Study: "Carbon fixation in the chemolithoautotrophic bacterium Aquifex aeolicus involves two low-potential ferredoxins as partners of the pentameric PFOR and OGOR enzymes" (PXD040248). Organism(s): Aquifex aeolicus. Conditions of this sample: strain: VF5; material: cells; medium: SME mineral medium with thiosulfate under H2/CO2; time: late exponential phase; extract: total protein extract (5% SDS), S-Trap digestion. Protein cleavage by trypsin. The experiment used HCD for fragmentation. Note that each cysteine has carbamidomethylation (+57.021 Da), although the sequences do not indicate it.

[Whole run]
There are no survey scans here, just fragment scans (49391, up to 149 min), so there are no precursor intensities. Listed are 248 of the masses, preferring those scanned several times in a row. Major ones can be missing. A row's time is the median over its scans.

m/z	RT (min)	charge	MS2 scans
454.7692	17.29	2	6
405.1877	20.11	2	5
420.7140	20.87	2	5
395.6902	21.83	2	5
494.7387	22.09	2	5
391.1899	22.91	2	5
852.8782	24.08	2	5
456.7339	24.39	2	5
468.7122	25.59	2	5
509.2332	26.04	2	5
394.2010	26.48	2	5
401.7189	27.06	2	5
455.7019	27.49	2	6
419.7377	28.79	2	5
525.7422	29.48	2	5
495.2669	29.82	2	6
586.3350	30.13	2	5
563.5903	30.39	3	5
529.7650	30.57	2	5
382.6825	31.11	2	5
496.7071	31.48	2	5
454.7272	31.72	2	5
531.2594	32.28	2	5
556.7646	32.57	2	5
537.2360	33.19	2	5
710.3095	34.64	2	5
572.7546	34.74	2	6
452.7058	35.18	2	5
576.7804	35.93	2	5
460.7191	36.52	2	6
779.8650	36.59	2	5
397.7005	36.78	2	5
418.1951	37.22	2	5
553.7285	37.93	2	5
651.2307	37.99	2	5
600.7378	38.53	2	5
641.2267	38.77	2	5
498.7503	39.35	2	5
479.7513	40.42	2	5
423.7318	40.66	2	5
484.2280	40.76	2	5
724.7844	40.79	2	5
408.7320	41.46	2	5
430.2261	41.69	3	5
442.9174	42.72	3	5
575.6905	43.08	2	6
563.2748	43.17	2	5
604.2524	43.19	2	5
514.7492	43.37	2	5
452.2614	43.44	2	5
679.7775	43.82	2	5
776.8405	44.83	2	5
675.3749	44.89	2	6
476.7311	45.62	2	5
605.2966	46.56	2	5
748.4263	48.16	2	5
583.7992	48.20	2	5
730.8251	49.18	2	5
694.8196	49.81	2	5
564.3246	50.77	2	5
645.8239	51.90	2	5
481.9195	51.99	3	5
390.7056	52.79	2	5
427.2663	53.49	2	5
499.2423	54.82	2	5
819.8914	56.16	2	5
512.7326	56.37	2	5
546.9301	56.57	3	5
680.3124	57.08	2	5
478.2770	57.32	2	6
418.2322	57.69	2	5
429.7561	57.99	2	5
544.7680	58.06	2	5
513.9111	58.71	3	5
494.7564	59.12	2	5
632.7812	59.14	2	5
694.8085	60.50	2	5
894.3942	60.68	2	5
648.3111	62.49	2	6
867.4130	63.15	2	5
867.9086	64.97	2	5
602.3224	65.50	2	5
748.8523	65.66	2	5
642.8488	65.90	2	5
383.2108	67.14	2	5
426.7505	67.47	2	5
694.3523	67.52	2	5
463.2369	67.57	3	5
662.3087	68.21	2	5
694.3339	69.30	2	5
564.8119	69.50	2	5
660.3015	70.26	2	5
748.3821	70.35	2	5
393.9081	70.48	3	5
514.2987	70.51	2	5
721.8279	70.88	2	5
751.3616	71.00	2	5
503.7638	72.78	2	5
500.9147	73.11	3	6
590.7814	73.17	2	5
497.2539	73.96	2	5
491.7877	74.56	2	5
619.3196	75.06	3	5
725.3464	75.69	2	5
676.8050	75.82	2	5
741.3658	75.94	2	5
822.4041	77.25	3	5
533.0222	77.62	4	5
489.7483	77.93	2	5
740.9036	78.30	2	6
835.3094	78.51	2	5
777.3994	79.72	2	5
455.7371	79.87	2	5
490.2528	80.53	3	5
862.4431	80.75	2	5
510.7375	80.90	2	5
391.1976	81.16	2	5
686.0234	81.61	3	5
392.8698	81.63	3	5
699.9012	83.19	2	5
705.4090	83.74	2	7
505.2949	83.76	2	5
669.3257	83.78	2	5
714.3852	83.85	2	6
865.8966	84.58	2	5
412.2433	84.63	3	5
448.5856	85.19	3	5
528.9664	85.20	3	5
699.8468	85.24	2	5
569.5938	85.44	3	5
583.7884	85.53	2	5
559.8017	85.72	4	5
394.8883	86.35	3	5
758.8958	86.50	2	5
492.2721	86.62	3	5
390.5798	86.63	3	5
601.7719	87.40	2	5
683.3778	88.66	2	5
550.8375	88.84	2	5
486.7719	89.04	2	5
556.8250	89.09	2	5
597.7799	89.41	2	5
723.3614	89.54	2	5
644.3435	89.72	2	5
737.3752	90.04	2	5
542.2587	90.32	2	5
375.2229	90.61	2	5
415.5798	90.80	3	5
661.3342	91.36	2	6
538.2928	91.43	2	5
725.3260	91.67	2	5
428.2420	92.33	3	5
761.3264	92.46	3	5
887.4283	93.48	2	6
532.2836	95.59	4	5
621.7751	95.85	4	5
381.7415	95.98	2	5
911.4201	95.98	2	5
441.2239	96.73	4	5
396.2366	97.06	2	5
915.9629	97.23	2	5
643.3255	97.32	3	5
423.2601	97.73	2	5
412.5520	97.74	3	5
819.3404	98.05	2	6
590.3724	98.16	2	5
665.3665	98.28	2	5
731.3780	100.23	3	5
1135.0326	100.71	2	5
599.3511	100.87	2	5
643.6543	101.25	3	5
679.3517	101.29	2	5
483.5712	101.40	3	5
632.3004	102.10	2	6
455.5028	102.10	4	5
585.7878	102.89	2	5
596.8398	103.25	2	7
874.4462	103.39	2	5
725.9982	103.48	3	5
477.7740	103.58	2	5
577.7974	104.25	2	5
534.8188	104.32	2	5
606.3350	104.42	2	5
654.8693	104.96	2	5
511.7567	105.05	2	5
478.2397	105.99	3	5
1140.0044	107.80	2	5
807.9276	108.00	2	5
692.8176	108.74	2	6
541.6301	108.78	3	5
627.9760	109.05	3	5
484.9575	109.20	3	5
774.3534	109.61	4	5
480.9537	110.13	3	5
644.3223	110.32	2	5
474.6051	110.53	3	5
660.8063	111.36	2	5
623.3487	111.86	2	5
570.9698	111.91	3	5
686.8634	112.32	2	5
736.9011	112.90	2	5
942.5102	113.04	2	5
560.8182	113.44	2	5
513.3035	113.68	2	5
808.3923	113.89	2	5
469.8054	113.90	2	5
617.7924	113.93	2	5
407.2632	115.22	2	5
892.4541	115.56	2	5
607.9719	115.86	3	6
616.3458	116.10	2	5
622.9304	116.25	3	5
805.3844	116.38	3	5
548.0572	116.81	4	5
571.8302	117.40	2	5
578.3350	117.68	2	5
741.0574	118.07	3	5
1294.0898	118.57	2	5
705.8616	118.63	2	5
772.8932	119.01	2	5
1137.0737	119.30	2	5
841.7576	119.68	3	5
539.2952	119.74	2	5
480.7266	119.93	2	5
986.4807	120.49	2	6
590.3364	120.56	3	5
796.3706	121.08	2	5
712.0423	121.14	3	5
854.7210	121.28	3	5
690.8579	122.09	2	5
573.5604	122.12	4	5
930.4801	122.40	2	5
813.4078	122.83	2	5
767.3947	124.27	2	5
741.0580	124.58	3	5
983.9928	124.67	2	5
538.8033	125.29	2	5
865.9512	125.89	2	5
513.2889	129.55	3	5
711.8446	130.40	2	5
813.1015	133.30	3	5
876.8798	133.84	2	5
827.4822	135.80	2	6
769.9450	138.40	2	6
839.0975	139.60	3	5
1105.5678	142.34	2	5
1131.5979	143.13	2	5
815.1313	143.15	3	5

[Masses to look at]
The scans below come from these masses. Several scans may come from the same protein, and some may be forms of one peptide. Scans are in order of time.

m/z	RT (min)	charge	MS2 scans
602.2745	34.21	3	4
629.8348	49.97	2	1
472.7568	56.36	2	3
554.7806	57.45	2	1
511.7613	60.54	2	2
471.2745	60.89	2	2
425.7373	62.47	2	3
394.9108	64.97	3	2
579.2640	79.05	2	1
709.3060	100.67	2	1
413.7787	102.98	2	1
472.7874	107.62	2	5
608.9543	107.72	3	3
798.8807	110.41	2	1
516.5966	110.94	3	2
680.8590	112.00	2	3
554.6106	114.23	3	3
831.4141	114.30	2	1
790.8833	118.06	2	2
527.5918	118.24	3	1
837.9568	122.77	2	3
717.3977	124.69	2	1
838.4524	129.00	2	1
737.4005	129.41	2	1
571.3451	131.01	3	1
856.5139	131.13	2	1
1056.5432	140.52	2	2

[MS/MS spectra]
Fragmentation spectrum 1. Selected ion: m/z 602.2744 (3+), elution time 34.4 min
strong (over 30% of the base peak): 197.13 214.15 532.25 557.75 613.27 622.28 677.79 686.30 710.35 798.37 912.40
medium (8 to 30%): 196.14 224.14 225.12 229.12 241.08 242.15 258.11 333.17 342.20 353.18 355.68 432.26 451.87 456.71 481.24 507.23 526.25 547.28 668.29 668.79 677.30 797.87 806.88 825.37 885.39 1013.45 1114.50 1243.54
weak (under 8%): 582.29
Fragment annotation: none made
Possible sequences: unknown

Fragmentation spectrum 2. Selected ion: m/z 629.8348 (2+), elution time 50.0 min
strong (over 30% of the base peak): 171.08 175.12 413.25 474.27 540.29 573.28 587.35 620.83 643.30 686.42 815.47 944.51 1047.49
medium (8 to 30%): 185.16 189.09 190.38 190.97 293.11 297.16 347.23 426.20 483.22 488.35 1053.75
Fragment annotation:
  175.12 y1
  297.16 b3-H2O
  426.20 b4-H2O
  474.27 y4
  587.35 y5
  620.83 parent-H2O++
  686.42 y6
  815.47 y7
  944.51 y8
Possible sequences:
1. EGKEEVLIEGR (0.99)
Protein: 3-phosphoshikimate 1-carboxyvinyltransferase (aroA, O67494)

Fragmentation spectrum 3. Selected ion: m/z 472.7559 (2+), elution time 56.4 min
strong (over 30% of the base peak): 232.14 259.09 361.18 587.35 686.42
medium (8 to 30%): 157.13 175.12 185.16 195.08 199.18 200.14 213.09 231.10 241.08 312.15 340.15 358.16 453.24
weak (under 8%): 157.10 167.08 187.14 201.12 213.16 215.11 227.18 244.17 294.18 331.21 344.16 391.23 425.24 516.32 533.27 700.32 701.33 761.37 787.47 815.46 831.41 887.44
Compared with scan 2, the neutral mass is about 314.16 Da lighter. Shared peaks include scan 2's y1, y5, y6 and y7.
Fragment annotation:
  175.12 y1
  185.16 int. VL-CO
  199.18 int. LI-CO
  213.16 int. VL
  215.11 y2-NH3
  227.18 int. LI
  231.10 a2
  232.14 y2
  241.08 b2-H2O
  259.09 b2
  294.18 y5++
  340.15 b3-H2O
  344.16 y3-NH3
  358.16 b3
  361.18 y3
  453.24 b4-H2O
  587.35 y5
  686.42 y6
  815.46 y7
Possible sequences:
1. EEVLIEGR (0.99)
Protein: 3-phosphoshikimate 1-carboxyvinyltransferase (aroA, O67494)

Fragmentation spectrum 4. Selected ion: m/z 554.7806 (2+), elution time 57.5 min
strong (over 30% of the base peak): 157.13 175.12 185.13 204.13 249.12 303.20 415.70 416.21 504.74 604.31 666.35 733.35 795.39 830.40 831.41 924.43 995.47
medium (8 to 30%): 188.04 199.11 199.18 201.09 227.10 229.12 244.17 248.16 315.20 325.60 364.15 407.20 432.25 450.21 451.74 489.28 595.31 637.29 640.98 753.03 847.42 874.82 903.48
Fragment annotation:
  157.13 a2
  185.13 b2
  204.13 y2
  303.20 y3
  364.15 int. EAY
  432.25 y4
  595.31 y5
  666.35 y6
  795.39 y7
  924.43 y8
  995.47 y9
Possible sequences:
1. LAEEAYEVGK (0.99)
Protein: ATP synthase epsilon chain (atpC, O66903)

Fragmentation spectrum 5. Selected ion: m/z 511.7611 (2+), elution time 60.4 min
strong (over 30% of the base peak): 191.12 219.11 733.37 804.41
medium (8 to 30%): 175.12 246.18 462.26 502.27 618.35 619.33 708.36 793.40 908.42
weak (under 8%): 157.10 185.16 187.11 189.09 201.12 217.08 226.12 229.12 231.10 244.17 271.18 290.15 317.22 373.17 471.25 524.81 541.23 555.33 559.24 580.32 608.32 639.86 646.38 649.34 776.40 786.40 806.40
Fragment annotation:
  157.10 int. GV
  187.11 int. VS
  189.09 int. SE-CO
  191.12 a2
  201.12 int. EV-CO
  217.08 int. SE
  219.11 b2
  229.12 int. EV
  246.18 y2
  290.15 b3
  373.17 int. GVSE
  462.26 y4
  618.35 y6
  733.37 y7
  786.40 y8-H2O
  804.41 y8
Possible sequences:
1. AFADGVSEVK (0.99)
Protein: 3-phosphoshikimate 1-carboxyvinyltransferase (aroA, O67494)

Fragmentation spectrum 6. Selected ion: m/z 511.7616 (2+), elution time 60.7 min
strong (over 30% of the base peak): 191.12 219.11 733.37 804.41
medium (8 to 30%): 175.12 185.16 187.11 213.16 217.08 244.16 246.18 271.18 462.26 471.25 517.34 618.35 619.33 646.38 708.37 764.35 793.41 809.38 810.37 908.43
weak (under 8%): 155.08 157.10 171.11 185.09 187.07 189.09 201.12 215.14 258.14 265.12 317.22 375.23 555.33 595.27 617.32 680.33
Same precursor as scan 5 and at about the same time. The peaks in common include that scan's b2, y2, y4, y6, y7 and y8.
Fragment annotation:
  157.10 int. GV
  187.07 int. AD
  187.11 int. VS
  189.09 int. SE-CO
  191.12 a2
  217.08 int. SE
  219.11 b2
  246.18 y2
  375.23 y3
  462.26 y4
  618.35 y6
  733.37 y7
  804.41 y8
Possible sequences:
1. AFADGVSEVK (0.99)
Protein: 3-phosphoshikimate 1-carboxyvinyltransferase (aroA, O67494)

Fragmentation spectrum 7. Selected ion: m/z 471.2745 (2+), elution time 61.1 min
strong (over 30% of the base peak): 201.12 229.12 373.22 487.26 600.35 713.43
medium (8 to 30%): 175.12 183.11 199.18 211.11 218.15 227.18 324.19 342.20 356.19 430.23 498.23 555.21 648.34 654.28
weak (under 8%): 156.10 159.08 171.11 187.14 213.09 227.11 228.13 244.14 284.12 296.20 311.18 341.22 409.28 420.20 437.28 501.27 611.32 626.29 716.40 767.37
Fragment annotation:
  175.12 y1
  199.18 int. LL-CO
  201.12 a2
  211.11 b2-H2O
  227.18 int. LL
  228.13 int. LN
  229.12 b2
  244.14 y4++
  324.19 b3-H2O
  341.22 int. LLN
  342.20 b3
  356.19 y3-NH3
  373.22 y3
  437.28 b4-H2O
  487.26 y4
  600.35 y5
  713.43 y6
Possible sequences:
1. EVLLNPTR (0.99)
Protein: 3-phosphoshikimate 1-carboxyvinyltransferase (aroA, O67494)
Apparently also in the isolation window: GSHSGEVLFAPDAK/3 at m/z 472.24, with y2 218.15, y4 430.23, y5 501.27, b6 555.21, y6 648.34, b7 654.28, b8 767.37

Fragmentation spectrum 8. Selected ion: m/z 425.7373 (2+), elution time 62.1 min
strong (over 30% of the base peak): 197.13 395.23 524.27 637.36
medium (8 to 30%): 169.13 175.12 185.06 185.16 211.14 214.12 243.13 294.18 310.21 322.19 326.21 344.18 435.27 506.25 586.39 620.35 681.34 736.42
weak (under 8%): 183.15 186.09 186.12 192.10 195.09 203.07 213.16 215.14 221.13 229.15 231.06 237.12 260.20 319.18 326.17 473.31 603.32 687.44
Fragment annotation:
  185.16 int. VI-CO
  186.12 a3
  213.16 int. VI
  214.12 b3
  215.14 int. IE-CO
  243.13 int. IE
  294.18 y2
  319.18 y5++
  326.17 int. IET-H2O
  344.18 int. IET
  395.23 y3
  524.27 y4
  637.36 y5
  736.42 y6
Possible sequences:
1. GGVIETFK (0.99)
Protein: 3-phosphoshikimate 1-carboxyvinyltransferase (aroA, O67494)

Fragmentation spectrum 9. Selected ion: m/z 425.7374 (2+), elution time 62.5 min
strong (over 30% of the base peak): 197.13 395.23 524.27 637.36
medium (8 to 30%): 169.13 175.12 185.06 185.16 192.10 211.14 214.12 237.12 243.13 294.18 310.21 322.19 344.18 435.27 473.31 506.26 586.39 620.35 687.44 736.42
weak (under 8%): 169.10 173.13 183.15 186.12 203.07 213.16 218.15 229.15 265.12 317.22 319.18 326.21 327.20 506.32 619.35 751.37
The same precursor as scan 8 and at about the same time. Shared peaks include scan 8's b3, y2, y3, y4, y5, y5++ and y6.
Fragment annotation:
  185.16 int. VI-CO
  186.12 a3
  213.16 int. VI
  214.12 b3
  243.13 int. IE
  294.18 y2
  319.18 y5++
  327.20 b4
  344.18 int. IET
  395.23 y3
  506.26 y4-H2O
  524.27 y4
  619.35 y5-H2O
  637.36 y5
  736.42 y6
Possible sequences:
1. GGVIETFK (0.99)
Protein: 3-phosphoshikimate 1-carboxyvinyltransferase (aroA, O67494)

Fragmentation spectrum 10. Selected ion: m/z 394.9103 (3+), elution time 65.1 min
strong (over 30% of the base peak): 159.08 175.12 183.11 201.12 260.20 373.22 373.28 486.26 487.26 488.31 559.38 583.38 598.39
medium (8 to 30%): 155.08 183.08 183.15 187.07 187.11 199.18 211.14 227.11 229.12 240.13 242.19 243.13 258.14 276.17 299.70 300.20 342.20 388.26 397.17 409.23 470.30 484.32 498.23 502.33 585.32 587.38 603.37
Relative to scan 7, this peptide measures about 241.17 Da heavier. Recurring here: scan 7's y1, y3 and y4. Moved by the same mass: that scan's b2 to 470.30 (b4 here), b3 to 583.38 (b5 here).
Fragment annotation:
  175.12 y1
  187.11 y3++
  242.19 b2
  276.17 y2
  342.20 int. EVL
  373.22 y3
  470.30 b4
  487.26 y4
  583.38 b5
Possible sequences:
1. LKEVLLNPTR (0.99)
Protein: 3-phosphoshikimate 1-carboxyvinyltransferase (aroA, O67494)

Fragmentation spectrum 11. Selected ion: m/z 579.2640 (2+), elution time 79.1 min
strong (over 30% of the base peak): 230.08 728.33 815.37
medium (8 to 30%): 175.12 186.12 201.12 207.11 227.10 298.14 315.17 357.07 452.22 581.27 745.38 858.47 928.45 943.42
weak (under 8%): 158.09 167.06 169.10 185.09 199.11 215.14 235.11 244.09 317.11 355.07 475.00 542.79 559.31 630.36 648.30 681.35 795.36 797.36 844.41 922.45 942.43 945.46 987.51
Fragment annotation:
  158.09 y1-NH3
  175.12 y1
  201.12 int. IS
  207.11 int. SF-CO
  230.08 b3
  235.11 int. SF
  244.09 int. EN
  452.22 y3
  581.27 y4
  728.33 y5
  797.36 y6-H2O
  815.37 y6
  928.45 y7
Possible sequences:
1. GGDISFENYR (0.99)
Protein: 3-phosphoshikimate 1-carboxyvinyltransferase (aroA, O67494)

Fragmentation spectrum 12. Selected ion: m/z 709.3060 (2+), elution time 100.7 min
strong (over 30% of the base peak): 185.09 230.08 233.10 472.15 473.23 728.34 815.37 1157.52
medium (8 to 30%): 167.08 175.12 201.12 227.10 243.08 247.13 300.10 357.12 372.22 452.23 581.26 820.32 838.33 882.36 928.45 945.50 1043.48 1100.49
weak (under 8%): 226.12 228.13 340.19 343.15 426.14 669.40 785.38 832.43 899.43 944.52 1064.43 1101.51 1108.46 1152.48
Compared with scan 11, this peptide measures about 260.08 Da heavier. Shared peaks include scan 11's y1, y3, y4, y5, y6 and y7.
Fragment annotation:
  175.12 y1
  201.12 int. IS
  230.08 int. GGD
  233.10 a2
  243.08 b2-H2O
  300.10 b3-H2O
  357.12 b4-H2O
  452.23 y3
  472.15 b5-H2O
  581.26 y4
  728.34 y5
  815.37 y6
  928.45 y7
  1043.48 y8
  1100.49 y9
  1157.52 y10
Possible sequences:
1. EMGGDISFENYR (0.99)
Protein: 3-phosphoshikimate 1-carboxyvinyltransferase (aroA, O67494)

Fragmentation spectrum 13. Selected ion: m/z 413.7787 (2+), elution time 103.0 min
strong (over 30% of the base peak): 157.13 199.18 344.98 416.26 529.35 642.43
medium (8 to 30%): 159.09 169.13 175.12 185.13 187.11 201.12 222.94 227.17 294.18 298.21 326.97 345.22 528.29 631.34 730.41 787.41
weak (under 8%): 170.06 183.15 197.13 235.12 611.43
Fragment annotation:
  157.13 a2
  175.12 y1
  185.13 b2
  199.18 int. LL-CO
  227.17 int. LL
  298.21 b3
  345.22 y3
  416.26 y4
  529.35 y5
  642.43 y6
Possible sequences:
1. ALLLAGLR (0.99)
Protein: 3-phosphoshikimate 1-carboxyvinyltransferase (aroA, O67494)

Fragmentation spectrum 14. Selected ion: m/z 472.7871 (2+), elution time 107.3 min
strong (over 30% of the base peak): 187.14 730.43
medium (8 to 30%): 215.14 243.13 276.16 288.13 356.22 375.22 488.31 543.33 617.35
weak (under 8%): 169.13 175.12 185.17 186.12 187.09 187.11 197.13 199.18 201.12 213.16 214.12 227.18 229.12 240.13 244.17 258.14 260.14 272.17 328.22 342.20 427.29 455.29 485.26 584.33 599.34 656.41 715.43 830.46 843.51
Fragment annotation:
  185.17 int. LV-CO
  187.14 a2
  197.13 b2-H2O
  199.18 int. LL-CO
  201.12 int. VE-CO
  213.16 int. LV
  215.14 b2
  227.18 int. LL
  229.12 int. VE
  243.13 int. LE
  258.14 y2-H2O
  276.16 y2
  328.22 b3
  342.20 int. ELV
  356.22 int. LLE
  375.22 y3
  455.29 int. LELV
  488.31 y4
  599.34 y5-H2O
  617.35 y5
  730.43 y6
  843.51 y7
Possible sequences:
1. TLLELVEK (0.99)
Protein: ATP synthase epsilon chain (atpC, O66903)

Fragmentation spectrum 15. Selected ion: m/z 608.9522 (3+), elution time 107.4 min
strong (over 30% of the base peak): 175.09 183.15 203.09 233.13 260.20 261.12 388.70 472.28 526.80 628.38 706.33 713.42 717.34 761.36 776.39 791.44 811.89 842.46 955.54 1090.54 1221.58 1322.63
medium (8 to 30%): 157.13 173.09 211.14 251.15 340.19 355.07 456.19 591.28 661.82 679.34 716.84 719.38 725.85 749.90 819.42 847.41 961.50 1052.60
Fragment annotation:
  175.09 a2
  203.09 b2
  591.28 y4
  661.82 y10++
  716.84 y11-H2O++
  717.34 y11-NH3++
  719.38 y5
  725.85 y11++
  761.36 y12++
  811.89 y13++
  847.41 y14++
  961.50 y7
  1090.54 y8
  1221.58 y9
  1322.63 y10
Possible sequences:
1. MATAQTMEELKEWEK (0.99)
Protein: ATP synthase epsilon chain (atpC, O66903)

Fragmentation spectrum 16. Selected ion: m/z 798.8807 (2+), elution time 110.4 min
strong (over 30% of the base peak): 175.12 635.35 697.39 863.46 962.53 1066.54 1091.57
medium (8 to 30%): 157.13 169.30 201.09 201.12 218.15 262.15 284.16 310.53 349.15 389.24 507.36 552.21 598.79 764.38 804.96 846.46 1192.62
Fragment annotation:
  175.12 y1
  201.09 b2
  201.12 int. LS
  262.15 y2
  635.35 y5
  764.38 y6
  863.46 y7
  962.53 y8
  1091.57 y9
  1192.62 y10
Possible sequences:
1. AEGM[+15.9949]TEVVEPYLSR (0.99)
Protein: 3-phosphoshikimate 1-carboxyvinyltransferase (aroA, O67494)

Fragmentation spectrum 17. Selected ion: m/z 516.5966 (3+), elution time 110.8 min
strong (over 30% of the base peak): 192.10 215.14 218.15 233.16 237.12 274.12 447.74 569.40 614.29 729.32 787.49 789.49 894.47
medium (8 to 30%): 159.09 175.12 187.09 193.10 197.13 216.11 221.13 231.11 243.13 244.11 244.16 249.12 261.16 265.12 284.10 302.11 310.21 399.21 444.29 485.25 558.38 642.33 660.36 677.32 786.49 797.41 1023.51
Fragment annotation:
  218.15 y2
  237.12 a2
  265.12 b2
  399.21 y7++
  447.74 y8++
  642.33 y11++
  660.36 y6
  677.32 int. PHDVLD
  797.41 y7
  894.47 y8
  1023.51 y9
Possible sequences:
1. YTFLEPHDVLDAK (0.99)
Protein: 3-phosphoshikimate 1-carboxyvinyltransferase (aroA, O67494)

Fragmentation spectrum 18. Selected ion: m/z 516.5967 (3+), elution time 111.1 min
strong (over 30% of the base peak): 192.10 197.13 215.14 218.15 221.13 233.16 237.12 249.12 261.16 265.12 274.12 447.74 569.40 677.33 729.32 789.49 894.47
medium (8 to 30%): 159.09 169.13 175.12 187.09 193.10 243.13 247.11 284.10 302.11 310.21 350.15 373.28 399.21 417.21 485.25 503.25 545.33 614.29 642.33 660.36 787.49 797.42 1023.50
The same precursor as scan 17 and at about the same time. Shared peaks include that scan's y2, y6, y7, y7++, y8, y8++, y9 and y11++.
Fragment annotation:
  218.15 y2
  237.12 a2
  247.11 b2-H2O
  265.12 b2
  350.15 int. PHD
  399.21 y7++
  447.74 y8++
  503.25 y9-H2O++
  545.33 y5
  642.33 y11++
  660.36 y6
  677.33 int. PHDVLD
  797.42 y7
  894.47 y8
  1023.50 y9
Possible sequences:
1. YTFLEPHDVLDAK (0.99)
Protein: 3-phosphoshikimate 1-carboxyvinyltransferase (aroA, O67494)

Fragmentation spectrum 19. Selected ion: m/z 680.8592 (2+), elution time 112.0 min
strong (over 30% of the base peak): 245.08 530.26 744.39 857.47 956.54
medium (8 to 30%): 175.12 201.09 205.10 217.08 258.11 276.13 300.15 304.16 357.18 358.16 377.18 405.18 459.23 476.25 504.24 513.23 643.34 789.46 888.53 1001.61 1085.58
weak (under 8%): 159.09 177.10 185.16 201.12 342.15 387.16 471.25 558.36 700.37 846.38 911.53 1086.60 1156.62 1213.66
Fragment annotation:
  175.12 y1
  177.10 a2
  201.09 int. AE
  205.10 b2
  258.11 int. GAE
  276.13 b3
  300.15 int. AEV
  304.16 y2
  357.18 int. GAEV
  377.18 a4
  387.16 b4-H2O
  405.18 b4
  476.25 a5
  504.24 b5
  513.23 y4-NH3
  530.26 y4
  643.34 y5
  700.37 b7-H2O
  744.39 y6
  857.47 y7
  956.54 y8
  1085.58 y9
  1156.62 y10
Possible sequences:
1. FGAEVITIPEER (0.99)
Protein: 3-phosphoshikimate 1-carboxyvinyltransferase (aroA, O67494)

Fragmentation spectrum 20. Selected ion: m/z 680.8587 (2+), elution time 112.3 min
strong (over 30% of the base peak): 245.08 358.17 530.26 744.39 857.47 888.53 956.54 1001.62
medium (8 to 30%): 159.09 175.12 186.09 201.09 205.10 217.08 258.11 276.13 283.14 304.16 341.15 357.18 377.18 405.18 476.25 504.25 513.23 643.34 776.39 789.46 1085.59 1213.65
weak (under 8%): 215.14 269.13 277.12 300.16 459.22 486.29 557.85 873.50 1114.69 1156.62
The same precursor as scan 19 and at about the same time. Recurring here: that scan's y2, y4, y5, y6, y7, y8, y9 and y10.
Fragment annotation:
  175.12 y1
  201.09 int. AE
  205.10 b2
  215.14 int. IT
  258.11 int. GAE
  276.13 b3
  300.16 int. AEV
  304.16 y2
  357.18 int. GAEV
  377.18 a4
  405.18 b4
  476.25 a5
  504.25 b5
  513.23 y4-NH3
  530.26 y4
  643.34 y5
  744.39 y6
  857.47 y7
  956.54 y8
  1085.59 y9
  1156.62 y10
  1213.65 y11
Possible sequences:
1. FGAEVITIPEER (0.99)
Protein: 3-phosphoshikimate 1-carboxyvinyltransferase (aroA, O67494)

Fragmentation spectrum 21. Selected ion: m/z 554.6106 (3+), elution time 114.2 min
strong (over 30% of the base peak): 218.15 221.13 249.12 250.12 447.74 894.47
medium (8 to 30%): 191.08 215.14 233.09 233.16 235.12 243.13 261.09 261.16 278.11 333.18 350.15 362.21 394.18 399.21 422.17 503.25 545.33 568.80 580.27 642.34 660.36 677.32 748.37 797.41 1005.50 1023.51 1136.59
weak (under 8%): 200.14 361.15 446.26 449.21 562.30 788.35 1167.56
Relative to scan 18, this peptide measures about 114.04 Da heavier. Recurring here: that scan's y5, y6, y7, y7++, y8, y8++, y9 and y11++.
Fragment annotation:
  200.14 y2-H2O
  215.14 int. LE-CO
  218.15 y2
  221.13 int. TF-CO
  233.16 int. FL-CO
  235.12 int. PH
  243.13 int. LE
  249.12 int. TF
  250.12 a2
  261.09 b2-NH3
  261.16 int. FL
  278.11 b2
  333.18 y3
  350.15 int. PHD
  361.15 b3-H2O
  362.21 int. TFL
  399.21 y7++
  446.26 y4
  447.74 y8++
  449.21 int. PHDV
  503.25 y9-H2O++
  545.33 y5
  562.30 int. PHDVL
  568.80 y10++
  642.34 y11++
  660.36 y6
  677.32 int. PHDVLD
  797.41 y7
  894.47 y8
  1005.50 y9-H2O
  1023.51 y9
  1136.59 y10
Possible sequences:
1. NYTFLEPHDVLDAK (0.99)
Protein: 3-phosphoshikimate 1-carboxyvinyltransferase (aroA, O67494)

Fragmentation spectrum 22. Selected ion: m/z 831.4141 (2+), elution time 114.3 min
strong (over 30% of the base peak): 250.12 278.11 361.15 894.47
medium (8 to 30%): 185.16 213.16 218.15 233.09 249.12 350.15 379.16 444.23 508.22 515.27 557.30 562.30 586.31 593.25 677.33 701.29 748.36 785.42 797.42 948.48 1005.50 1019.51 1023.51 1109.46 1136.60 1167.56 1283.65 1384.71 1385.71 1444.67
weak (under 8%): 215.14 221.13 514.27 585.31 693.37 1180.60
The same neutral mass as scan 21, at another charge and at about the same time. Shared peaks include that scan's b2, y2, y7, y8, y9 and y10.
Fragment annotation:
  185.16 int. VL-CO
  213.16 int. VL
  218.15 y2
  221.13 int. TF-CO
  249.12 int. TF
  250.12 a2
  278.11 b2
  350.15 int. PHD
  361.15 b3-H2O
  379.16 b3
  508.22 b4-H2O
  562.30 int. PHDVL
  677.33 int. PHDVLD
  797.42 y7
  894.47 y8
  1005.50 y9-H2O
  1023.51 y9
  1136.60 y10
  1283.65 y11
  1384.71 y12
  1385.71 y12 isotope
  1444.67 b12
Possible sequences:
1. NYTFLEPHDVLDAK (0.99)
Protein: 3-phosphoshikimate 1-carboxyvinyltransferase (aroA, O67494)

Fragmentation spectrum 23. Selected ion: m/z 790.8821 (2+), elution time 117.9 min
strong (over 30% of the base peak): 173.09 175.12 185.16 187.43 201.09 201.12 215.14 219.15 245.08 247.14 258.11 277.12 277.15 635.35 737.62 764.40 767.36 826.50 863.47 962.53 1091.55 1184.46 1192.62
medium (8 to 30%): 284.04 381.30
Compared with scan 16, the neutral mass is about 16.00 Da lighter. Shared peaks include that scan's b2, y1, y5, y6, y7, y8 and y10.
Fragment annotation:
  173.09 a2
  175.12 y1
  201.09 b2
  201.12 int. LS
  258.11 b3
  277.15 int. YL
  635.35 y5
  764.40 y6
  863.47 y7
  962.53 y8
  1192.62 y10
Possible sequences:
1. AEGMTEVVEPYLSR (0.99)
Protein: 3-phosphoshikimate 1-carboxyvinyltransferase (aroA, O67494)

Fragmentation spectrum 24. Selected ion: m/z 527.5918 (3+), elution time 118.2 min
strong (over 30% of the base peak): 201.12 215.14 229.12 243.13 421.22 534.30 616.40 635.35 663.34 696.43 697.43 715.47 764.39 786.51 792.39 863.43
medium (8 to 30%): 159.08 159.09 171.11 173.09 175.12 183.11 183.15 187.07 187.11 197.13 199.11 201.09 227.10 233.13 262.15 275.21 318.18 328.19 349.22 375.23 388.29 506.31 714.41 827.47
Same neutral mass as scan 23, at another charge and at about the same time. The peaks in common include that scan's b2, y1, y5 and y6.
Fragment annotation:
  173.09 a2
  175.12 y1
  201.09 b2
  262.15 y2
  318.18 y5++
  375.23 y3
  635.35 y5
  764.39 y6
Possible sequences:
1. AEGMTEVVEPYLSR (0.90)
Protein: 3-phosphoshikimate 1-carboxyvinyltransferase (aroA, O67494)
Apparently also in the isolation window: RYTLEEAVDLLKK/3 at m/z 526.64, with y2 275.21, y3 388.29, b3 421.22, b4 534.30, y5 616.40, b5 663.34, y6 715.47, y7 786.51, b6 792.39, b7 863.43

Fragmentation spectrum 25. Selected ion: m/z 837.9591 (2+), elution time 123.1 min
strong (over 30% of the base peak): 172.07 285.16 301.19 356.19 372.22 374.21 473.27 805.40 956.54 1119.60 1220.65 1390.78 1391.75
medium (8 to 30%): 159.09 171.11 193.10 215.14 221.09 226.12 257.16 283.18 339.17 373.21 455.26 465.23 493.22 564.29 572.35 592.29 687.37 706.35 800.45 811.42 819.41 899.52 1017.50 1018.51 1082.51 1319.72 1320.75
Fragment annotation:
  171.11 int. GI
  172.07 b2
  193.10 int. YG-CO
  221.09 int. YG
  226.12 int. PQ
  257.16 a3
  285.16 b3
  339.17 b4-NH3
  356.19 b4
  372.22 y3
  455.26 b5
  473.27 y4
  572.35 y5
  687.37 y6
  800.45 y7
  899.52 y8
  956.54 y9
  1119.60 y10
  1220.65 y11
  1319.72 y12
Possible sequences:
1. NGIAVTYGVLDVTPQK (0.99)
Protein: ATP synthase epsilon chain (atpC, O66903)

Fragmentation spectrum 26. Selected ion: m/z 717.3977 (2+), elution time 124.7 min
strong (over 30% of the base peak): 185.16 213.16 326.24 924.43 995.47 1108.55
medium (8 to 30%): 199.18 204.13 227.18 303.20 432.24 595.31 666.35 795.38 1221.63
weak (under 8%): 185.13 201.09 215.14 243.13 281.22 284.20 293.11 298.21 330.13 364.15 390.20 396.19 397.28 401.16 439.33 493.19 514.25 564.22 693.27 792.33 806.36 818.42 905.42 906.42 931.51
Compared with scan 4, the neutral mass is about 325.23 Da heavier. Recurring here: that scan's y2, y3, y4, y5, y6, y7, y8 and y9.
Fragment annotation:
  185.13 int. LA
  185.16 a2
  199.18 int. LI-CO
  201.09 int. AE
  204.13 y2
  213.16 b2
  227.18 int. LI
  293.11 int. YE
  298.21 int. ILA
  303.20 y3
  326.24 b3
  330.13 int. AEE
  364.15 int. EAY
  401.16 int. AEEA
  432.24 y4
  439.33 b4
  493.19 int. EEAY
  595.31 y5
  666.35 y6
  795.38 y7
  906.42 y8-H2O
  924.43 y8
  995.47 y9
  1108.55 y10
  1221.63 y11
Possible sequences:
1. VLILAEEAYEVGK (0.99)
Protein: ATP synthase epsilon chain (atpC, O66903)

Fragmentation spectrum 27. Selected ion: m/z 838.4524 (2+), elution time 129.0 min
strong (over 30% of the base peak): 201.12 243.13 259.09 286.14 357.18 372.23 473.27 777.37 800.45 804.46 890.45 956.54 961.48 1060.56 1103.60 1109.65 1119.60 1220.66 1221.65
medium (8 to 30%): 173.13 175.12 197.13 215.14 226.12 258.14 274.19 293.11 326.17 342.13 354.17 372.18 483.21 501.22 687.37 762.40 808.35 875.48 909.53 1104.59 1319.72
Against scan 25, the neutral mass is about 0.99 Da heavier. Recurring here: scan 25's y3, y4, y6, y7, y9, y10, y11 and y12. Shifted by that mass: scan 25's b3 to 286.14, b4 to 357.18.
Fragment annotation:
  173.13 int. VT-CO
  201.12 int. VT
  226.12 int. PQ
  258.14 a3
  286.14 b3
  357.18 b4
  372.23 y3
  473.27 y4
  687.37 y6
  777.37 b8
  800.45 y7
  956.54 y9
  1119.60 y10
  1220.66 y11
  1319.72 y12
Possible sequences:
1. N[+0.9840]GIAVTYGVLDVTPQK (0.95)
Protein: ATP synthase epsilon chain (atpC, O66903)

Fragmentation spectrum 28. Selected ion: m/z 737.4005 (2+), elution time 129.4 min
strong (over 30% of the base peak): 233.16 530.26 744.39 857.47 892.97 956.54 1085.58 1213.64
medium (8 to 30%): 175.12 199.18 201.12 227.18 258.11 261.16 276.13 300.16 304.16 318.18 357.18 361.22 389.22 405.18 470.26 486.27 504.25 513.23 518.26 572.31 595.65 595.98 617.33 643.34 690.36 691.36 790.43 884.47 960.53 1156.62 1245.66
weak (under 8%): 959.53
Against scan 19, the neutral mass is about 113.08 Da heavier. Shared peaks include that scan's y2, y4, y5, y6, y7, y8, y9 and y10. Moved by the same mass: that scan's b2 to 318.18 (b3 here), b3 to 389.22 (b4 here), b4 to 518.26 (b5 here), b5 to 617.33 (b6 here).
Fragment annotation:
  175.12 y1
  233.16 a2
  258.11 int. GAE
  261.16 b2
  276.13 int. FGA
  300.16 int. AEV
  304.16 y2
  318.18 b3
  357.18 int. GAEV
  361.22 a4
  389.22 b4
  405.18 int. FGAE
  470.26 y8-NH3++
  513.23 y4-NH3
  518.26 b5
  530.26 y4
  617.33 b6
  643.34 y5
  744.39 y6
  857.47 y7
  956.54 y8
  1085.58 y9
  1156.62 y10
  1213.64 y11
Possible sequences:
1. LFGAEVITIPEER (0.99)
Protein: 3-phosphoshikimate 1-carboxyvinyltransferase (aroA, O67494)

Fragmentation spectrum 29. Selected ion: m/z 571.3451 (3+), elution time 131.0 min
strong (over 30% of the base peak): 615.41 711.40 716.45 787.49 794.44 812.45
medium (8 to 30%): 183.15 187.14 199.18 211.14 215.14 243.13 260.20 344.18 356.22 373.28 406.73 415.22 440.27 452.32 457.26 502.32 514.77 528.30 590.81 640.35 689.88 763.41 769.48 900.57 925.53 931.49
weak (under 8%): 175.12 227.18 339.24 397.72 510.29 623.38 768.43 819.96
Fragment annotation:
  183.15 int. PL-CO
  187.14 y3++
  199.18 int. LI-CO
  211.14 int. PL
  215.14 int. TL
  227.18 int. LI
  243.13 int. LE
  260.20 y2
  339.24 b3
  344.18 int. TLE
  356.22 int. LEI
  373.28 y3
  397.72 b8-H2O++
  406.73 b8++
  415.22 int. ATLE
  452.32 b4
  457.26 int. TLEI
  502.32 y4
  615.41 y5
  711.40 b7
  716.45 y6
  769.48 y7-H2O
  787.49 y7
  794.44 b8-H2O
  812.45 b8
  900.57 y8
  925.53 b9
Possible sequences:
1. KPLISGDTLATLEILK (0.99)
Protein: 3-phosphoshikimate 1-carboxyvinyltransferase (aroA, O67494)

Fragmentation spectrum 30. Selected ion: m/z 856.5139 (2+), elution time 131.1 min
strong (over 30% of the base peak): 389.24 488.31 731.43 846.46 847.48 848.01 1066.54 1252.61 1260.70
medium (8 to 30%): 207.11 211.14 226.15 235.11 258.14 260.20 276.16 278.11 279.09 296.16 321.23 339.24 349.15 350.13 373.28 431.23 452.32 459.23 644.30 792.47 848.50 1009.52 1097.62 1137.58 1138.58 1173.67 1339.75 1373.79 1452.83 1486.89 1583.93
The same neutral mass as scan 29, in a different charge state and at about the same time. Shared peaks include that scan's b3, b4, y2 and y3.
Fragment annotation:
  226.15 b2
  258.14 int. ISG
  260.20 y2
  321.23 b3-H2O
  339.24 b3
  373.28 y3
  452.32 b4
  792.47 y15++
  1097.62 b11
  1173.67 y11
  1260.70 y12
  1339.75 b13
  1373.79 y13
  1452.83 b14
  1583.93 y15
Possible sequences:
1. KPLISGDTLATLEILK (0.99)
Protein: 3-phosphoshikimate 1-carboxyvinyltransferase (aroA, O67494)

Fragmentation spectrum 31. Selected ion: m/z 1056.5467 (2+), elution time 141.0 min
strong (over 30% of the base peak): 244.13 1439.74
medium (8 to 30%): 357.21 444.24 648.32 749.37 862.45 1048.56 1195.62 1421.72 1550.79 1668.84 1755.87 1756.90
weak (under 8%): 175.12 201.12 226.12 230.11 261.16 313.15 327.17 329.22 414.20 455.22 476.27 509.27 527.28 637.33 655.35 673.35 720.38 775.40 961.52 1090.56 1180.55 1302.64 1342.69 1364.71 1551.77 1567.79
Fragment annotation:
  201.12 int. LS
  226.12 b3-H2O
  230.11 int. TQ
  244.13 b3
  327.17 int. TQP
  329.22 y3-H2O
  357.21 b4
  414.20 int. STQP
  444.24 b5
  476.27 y4
  527.28 b6-H2O
  648.32 y6
  655.35 b7-H2O
  673.35 b7
  720.38 y13++
  749.37 y7
  775.40 y14-H2O++
  862.45 y8
  961.52 y9
  1048.56 y10
  1195.62 y11
  1342.69 y12
  1421.72 y13-H2O
  1439.74 y13
  1550.79 y14-NH3
  1567.79 y14
  1668.84 y15
  1755.87 y16
Possible sequences:
1. SGVLSTQPFFSVLTGDESLK (0.99)
Protein: 3-phosphoshikimate 1-carboxyvinyltransferase (aroA, O67494)

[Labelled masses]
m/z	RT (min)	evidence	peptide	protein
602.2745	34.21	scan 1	not assigned	-
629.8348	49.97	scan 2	EGKEEVLIEGR	aroA
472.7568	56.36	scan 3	EEVLIEGR	aroA
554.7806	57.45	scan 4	LAEEAYEVGK	atpC
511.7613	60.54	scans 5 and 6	AFADGVSEVK	aroA
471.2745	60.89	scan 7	EVLLNPTR	aroA
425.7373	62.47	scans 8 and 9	GGVIETFK	aroA
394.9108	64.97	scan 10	LKEVLLNPTR	aroA
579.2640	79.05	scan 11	GGDISFENYR	aroA
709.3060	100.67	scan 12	EMGGDISFENYR	aroA
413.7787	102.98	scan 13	ALLLAGLR	aroA
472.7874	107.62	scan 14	TLLELVEK	atpC
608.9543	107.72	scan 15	MATAQTMEELKEWEK	atpC
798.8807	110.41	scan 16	AEGM[+15.9949]TEVVEPYLSR	aroA
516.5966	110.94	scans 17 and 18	YTFLEPHDVLDAK	aroA
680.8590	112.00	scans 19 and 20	FGAEVITIPEER	aroA
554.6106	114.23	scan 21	NYTFLEPHDVLDAK	aroA
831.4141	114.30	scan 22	NYTFLEPHDVLDAK	aroA
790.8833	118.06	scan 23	AEGMTEVVEPYLSR	aroA
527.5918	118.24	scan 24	AEGMTEVVEPYLSR	aroA
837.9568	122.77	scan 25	NGIAVTYGVLDVTPQK	atpC
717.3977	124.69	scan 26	VLILAEEAYEVGK	atpC
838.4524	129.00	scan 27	N[+0.9840]GIAVTYGVLDVTPQK	atpC
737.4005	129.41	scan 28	LFGAEVITIPEER	aroA
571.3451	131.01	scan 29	KPLISGDTLATLEILK	aroA
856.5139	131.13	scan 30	KPLISGDTLATLEILK	aroA
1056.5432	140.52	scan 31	SGVLSTQPFFSVLTGDESLK	aroA

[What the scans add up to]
- Scans 2, 3, 5, 6, 7, 8, 9, 10, 11, 12, 13, 16, 17, 18, 19, 20, 21, 22, 23, 24, 28, 29, 30 and 31: 16 peptides of 3-phosphoshikimate 1-carboxyvinyltransferase (aroA, O67494). These scans cover residues 41-56, 64-88, 98-117, 170-191, 200-212, 255-264, 273-284, 327-336 and 380-387 of its 431 residues.
- Scans 4, 14, 15, 25, 26 and 27: 5 peptides of ATP synthase epsilon chain (atpC, O66903). These scans cover residues 56-84, 102-116 and 123-130 of its 132 residues.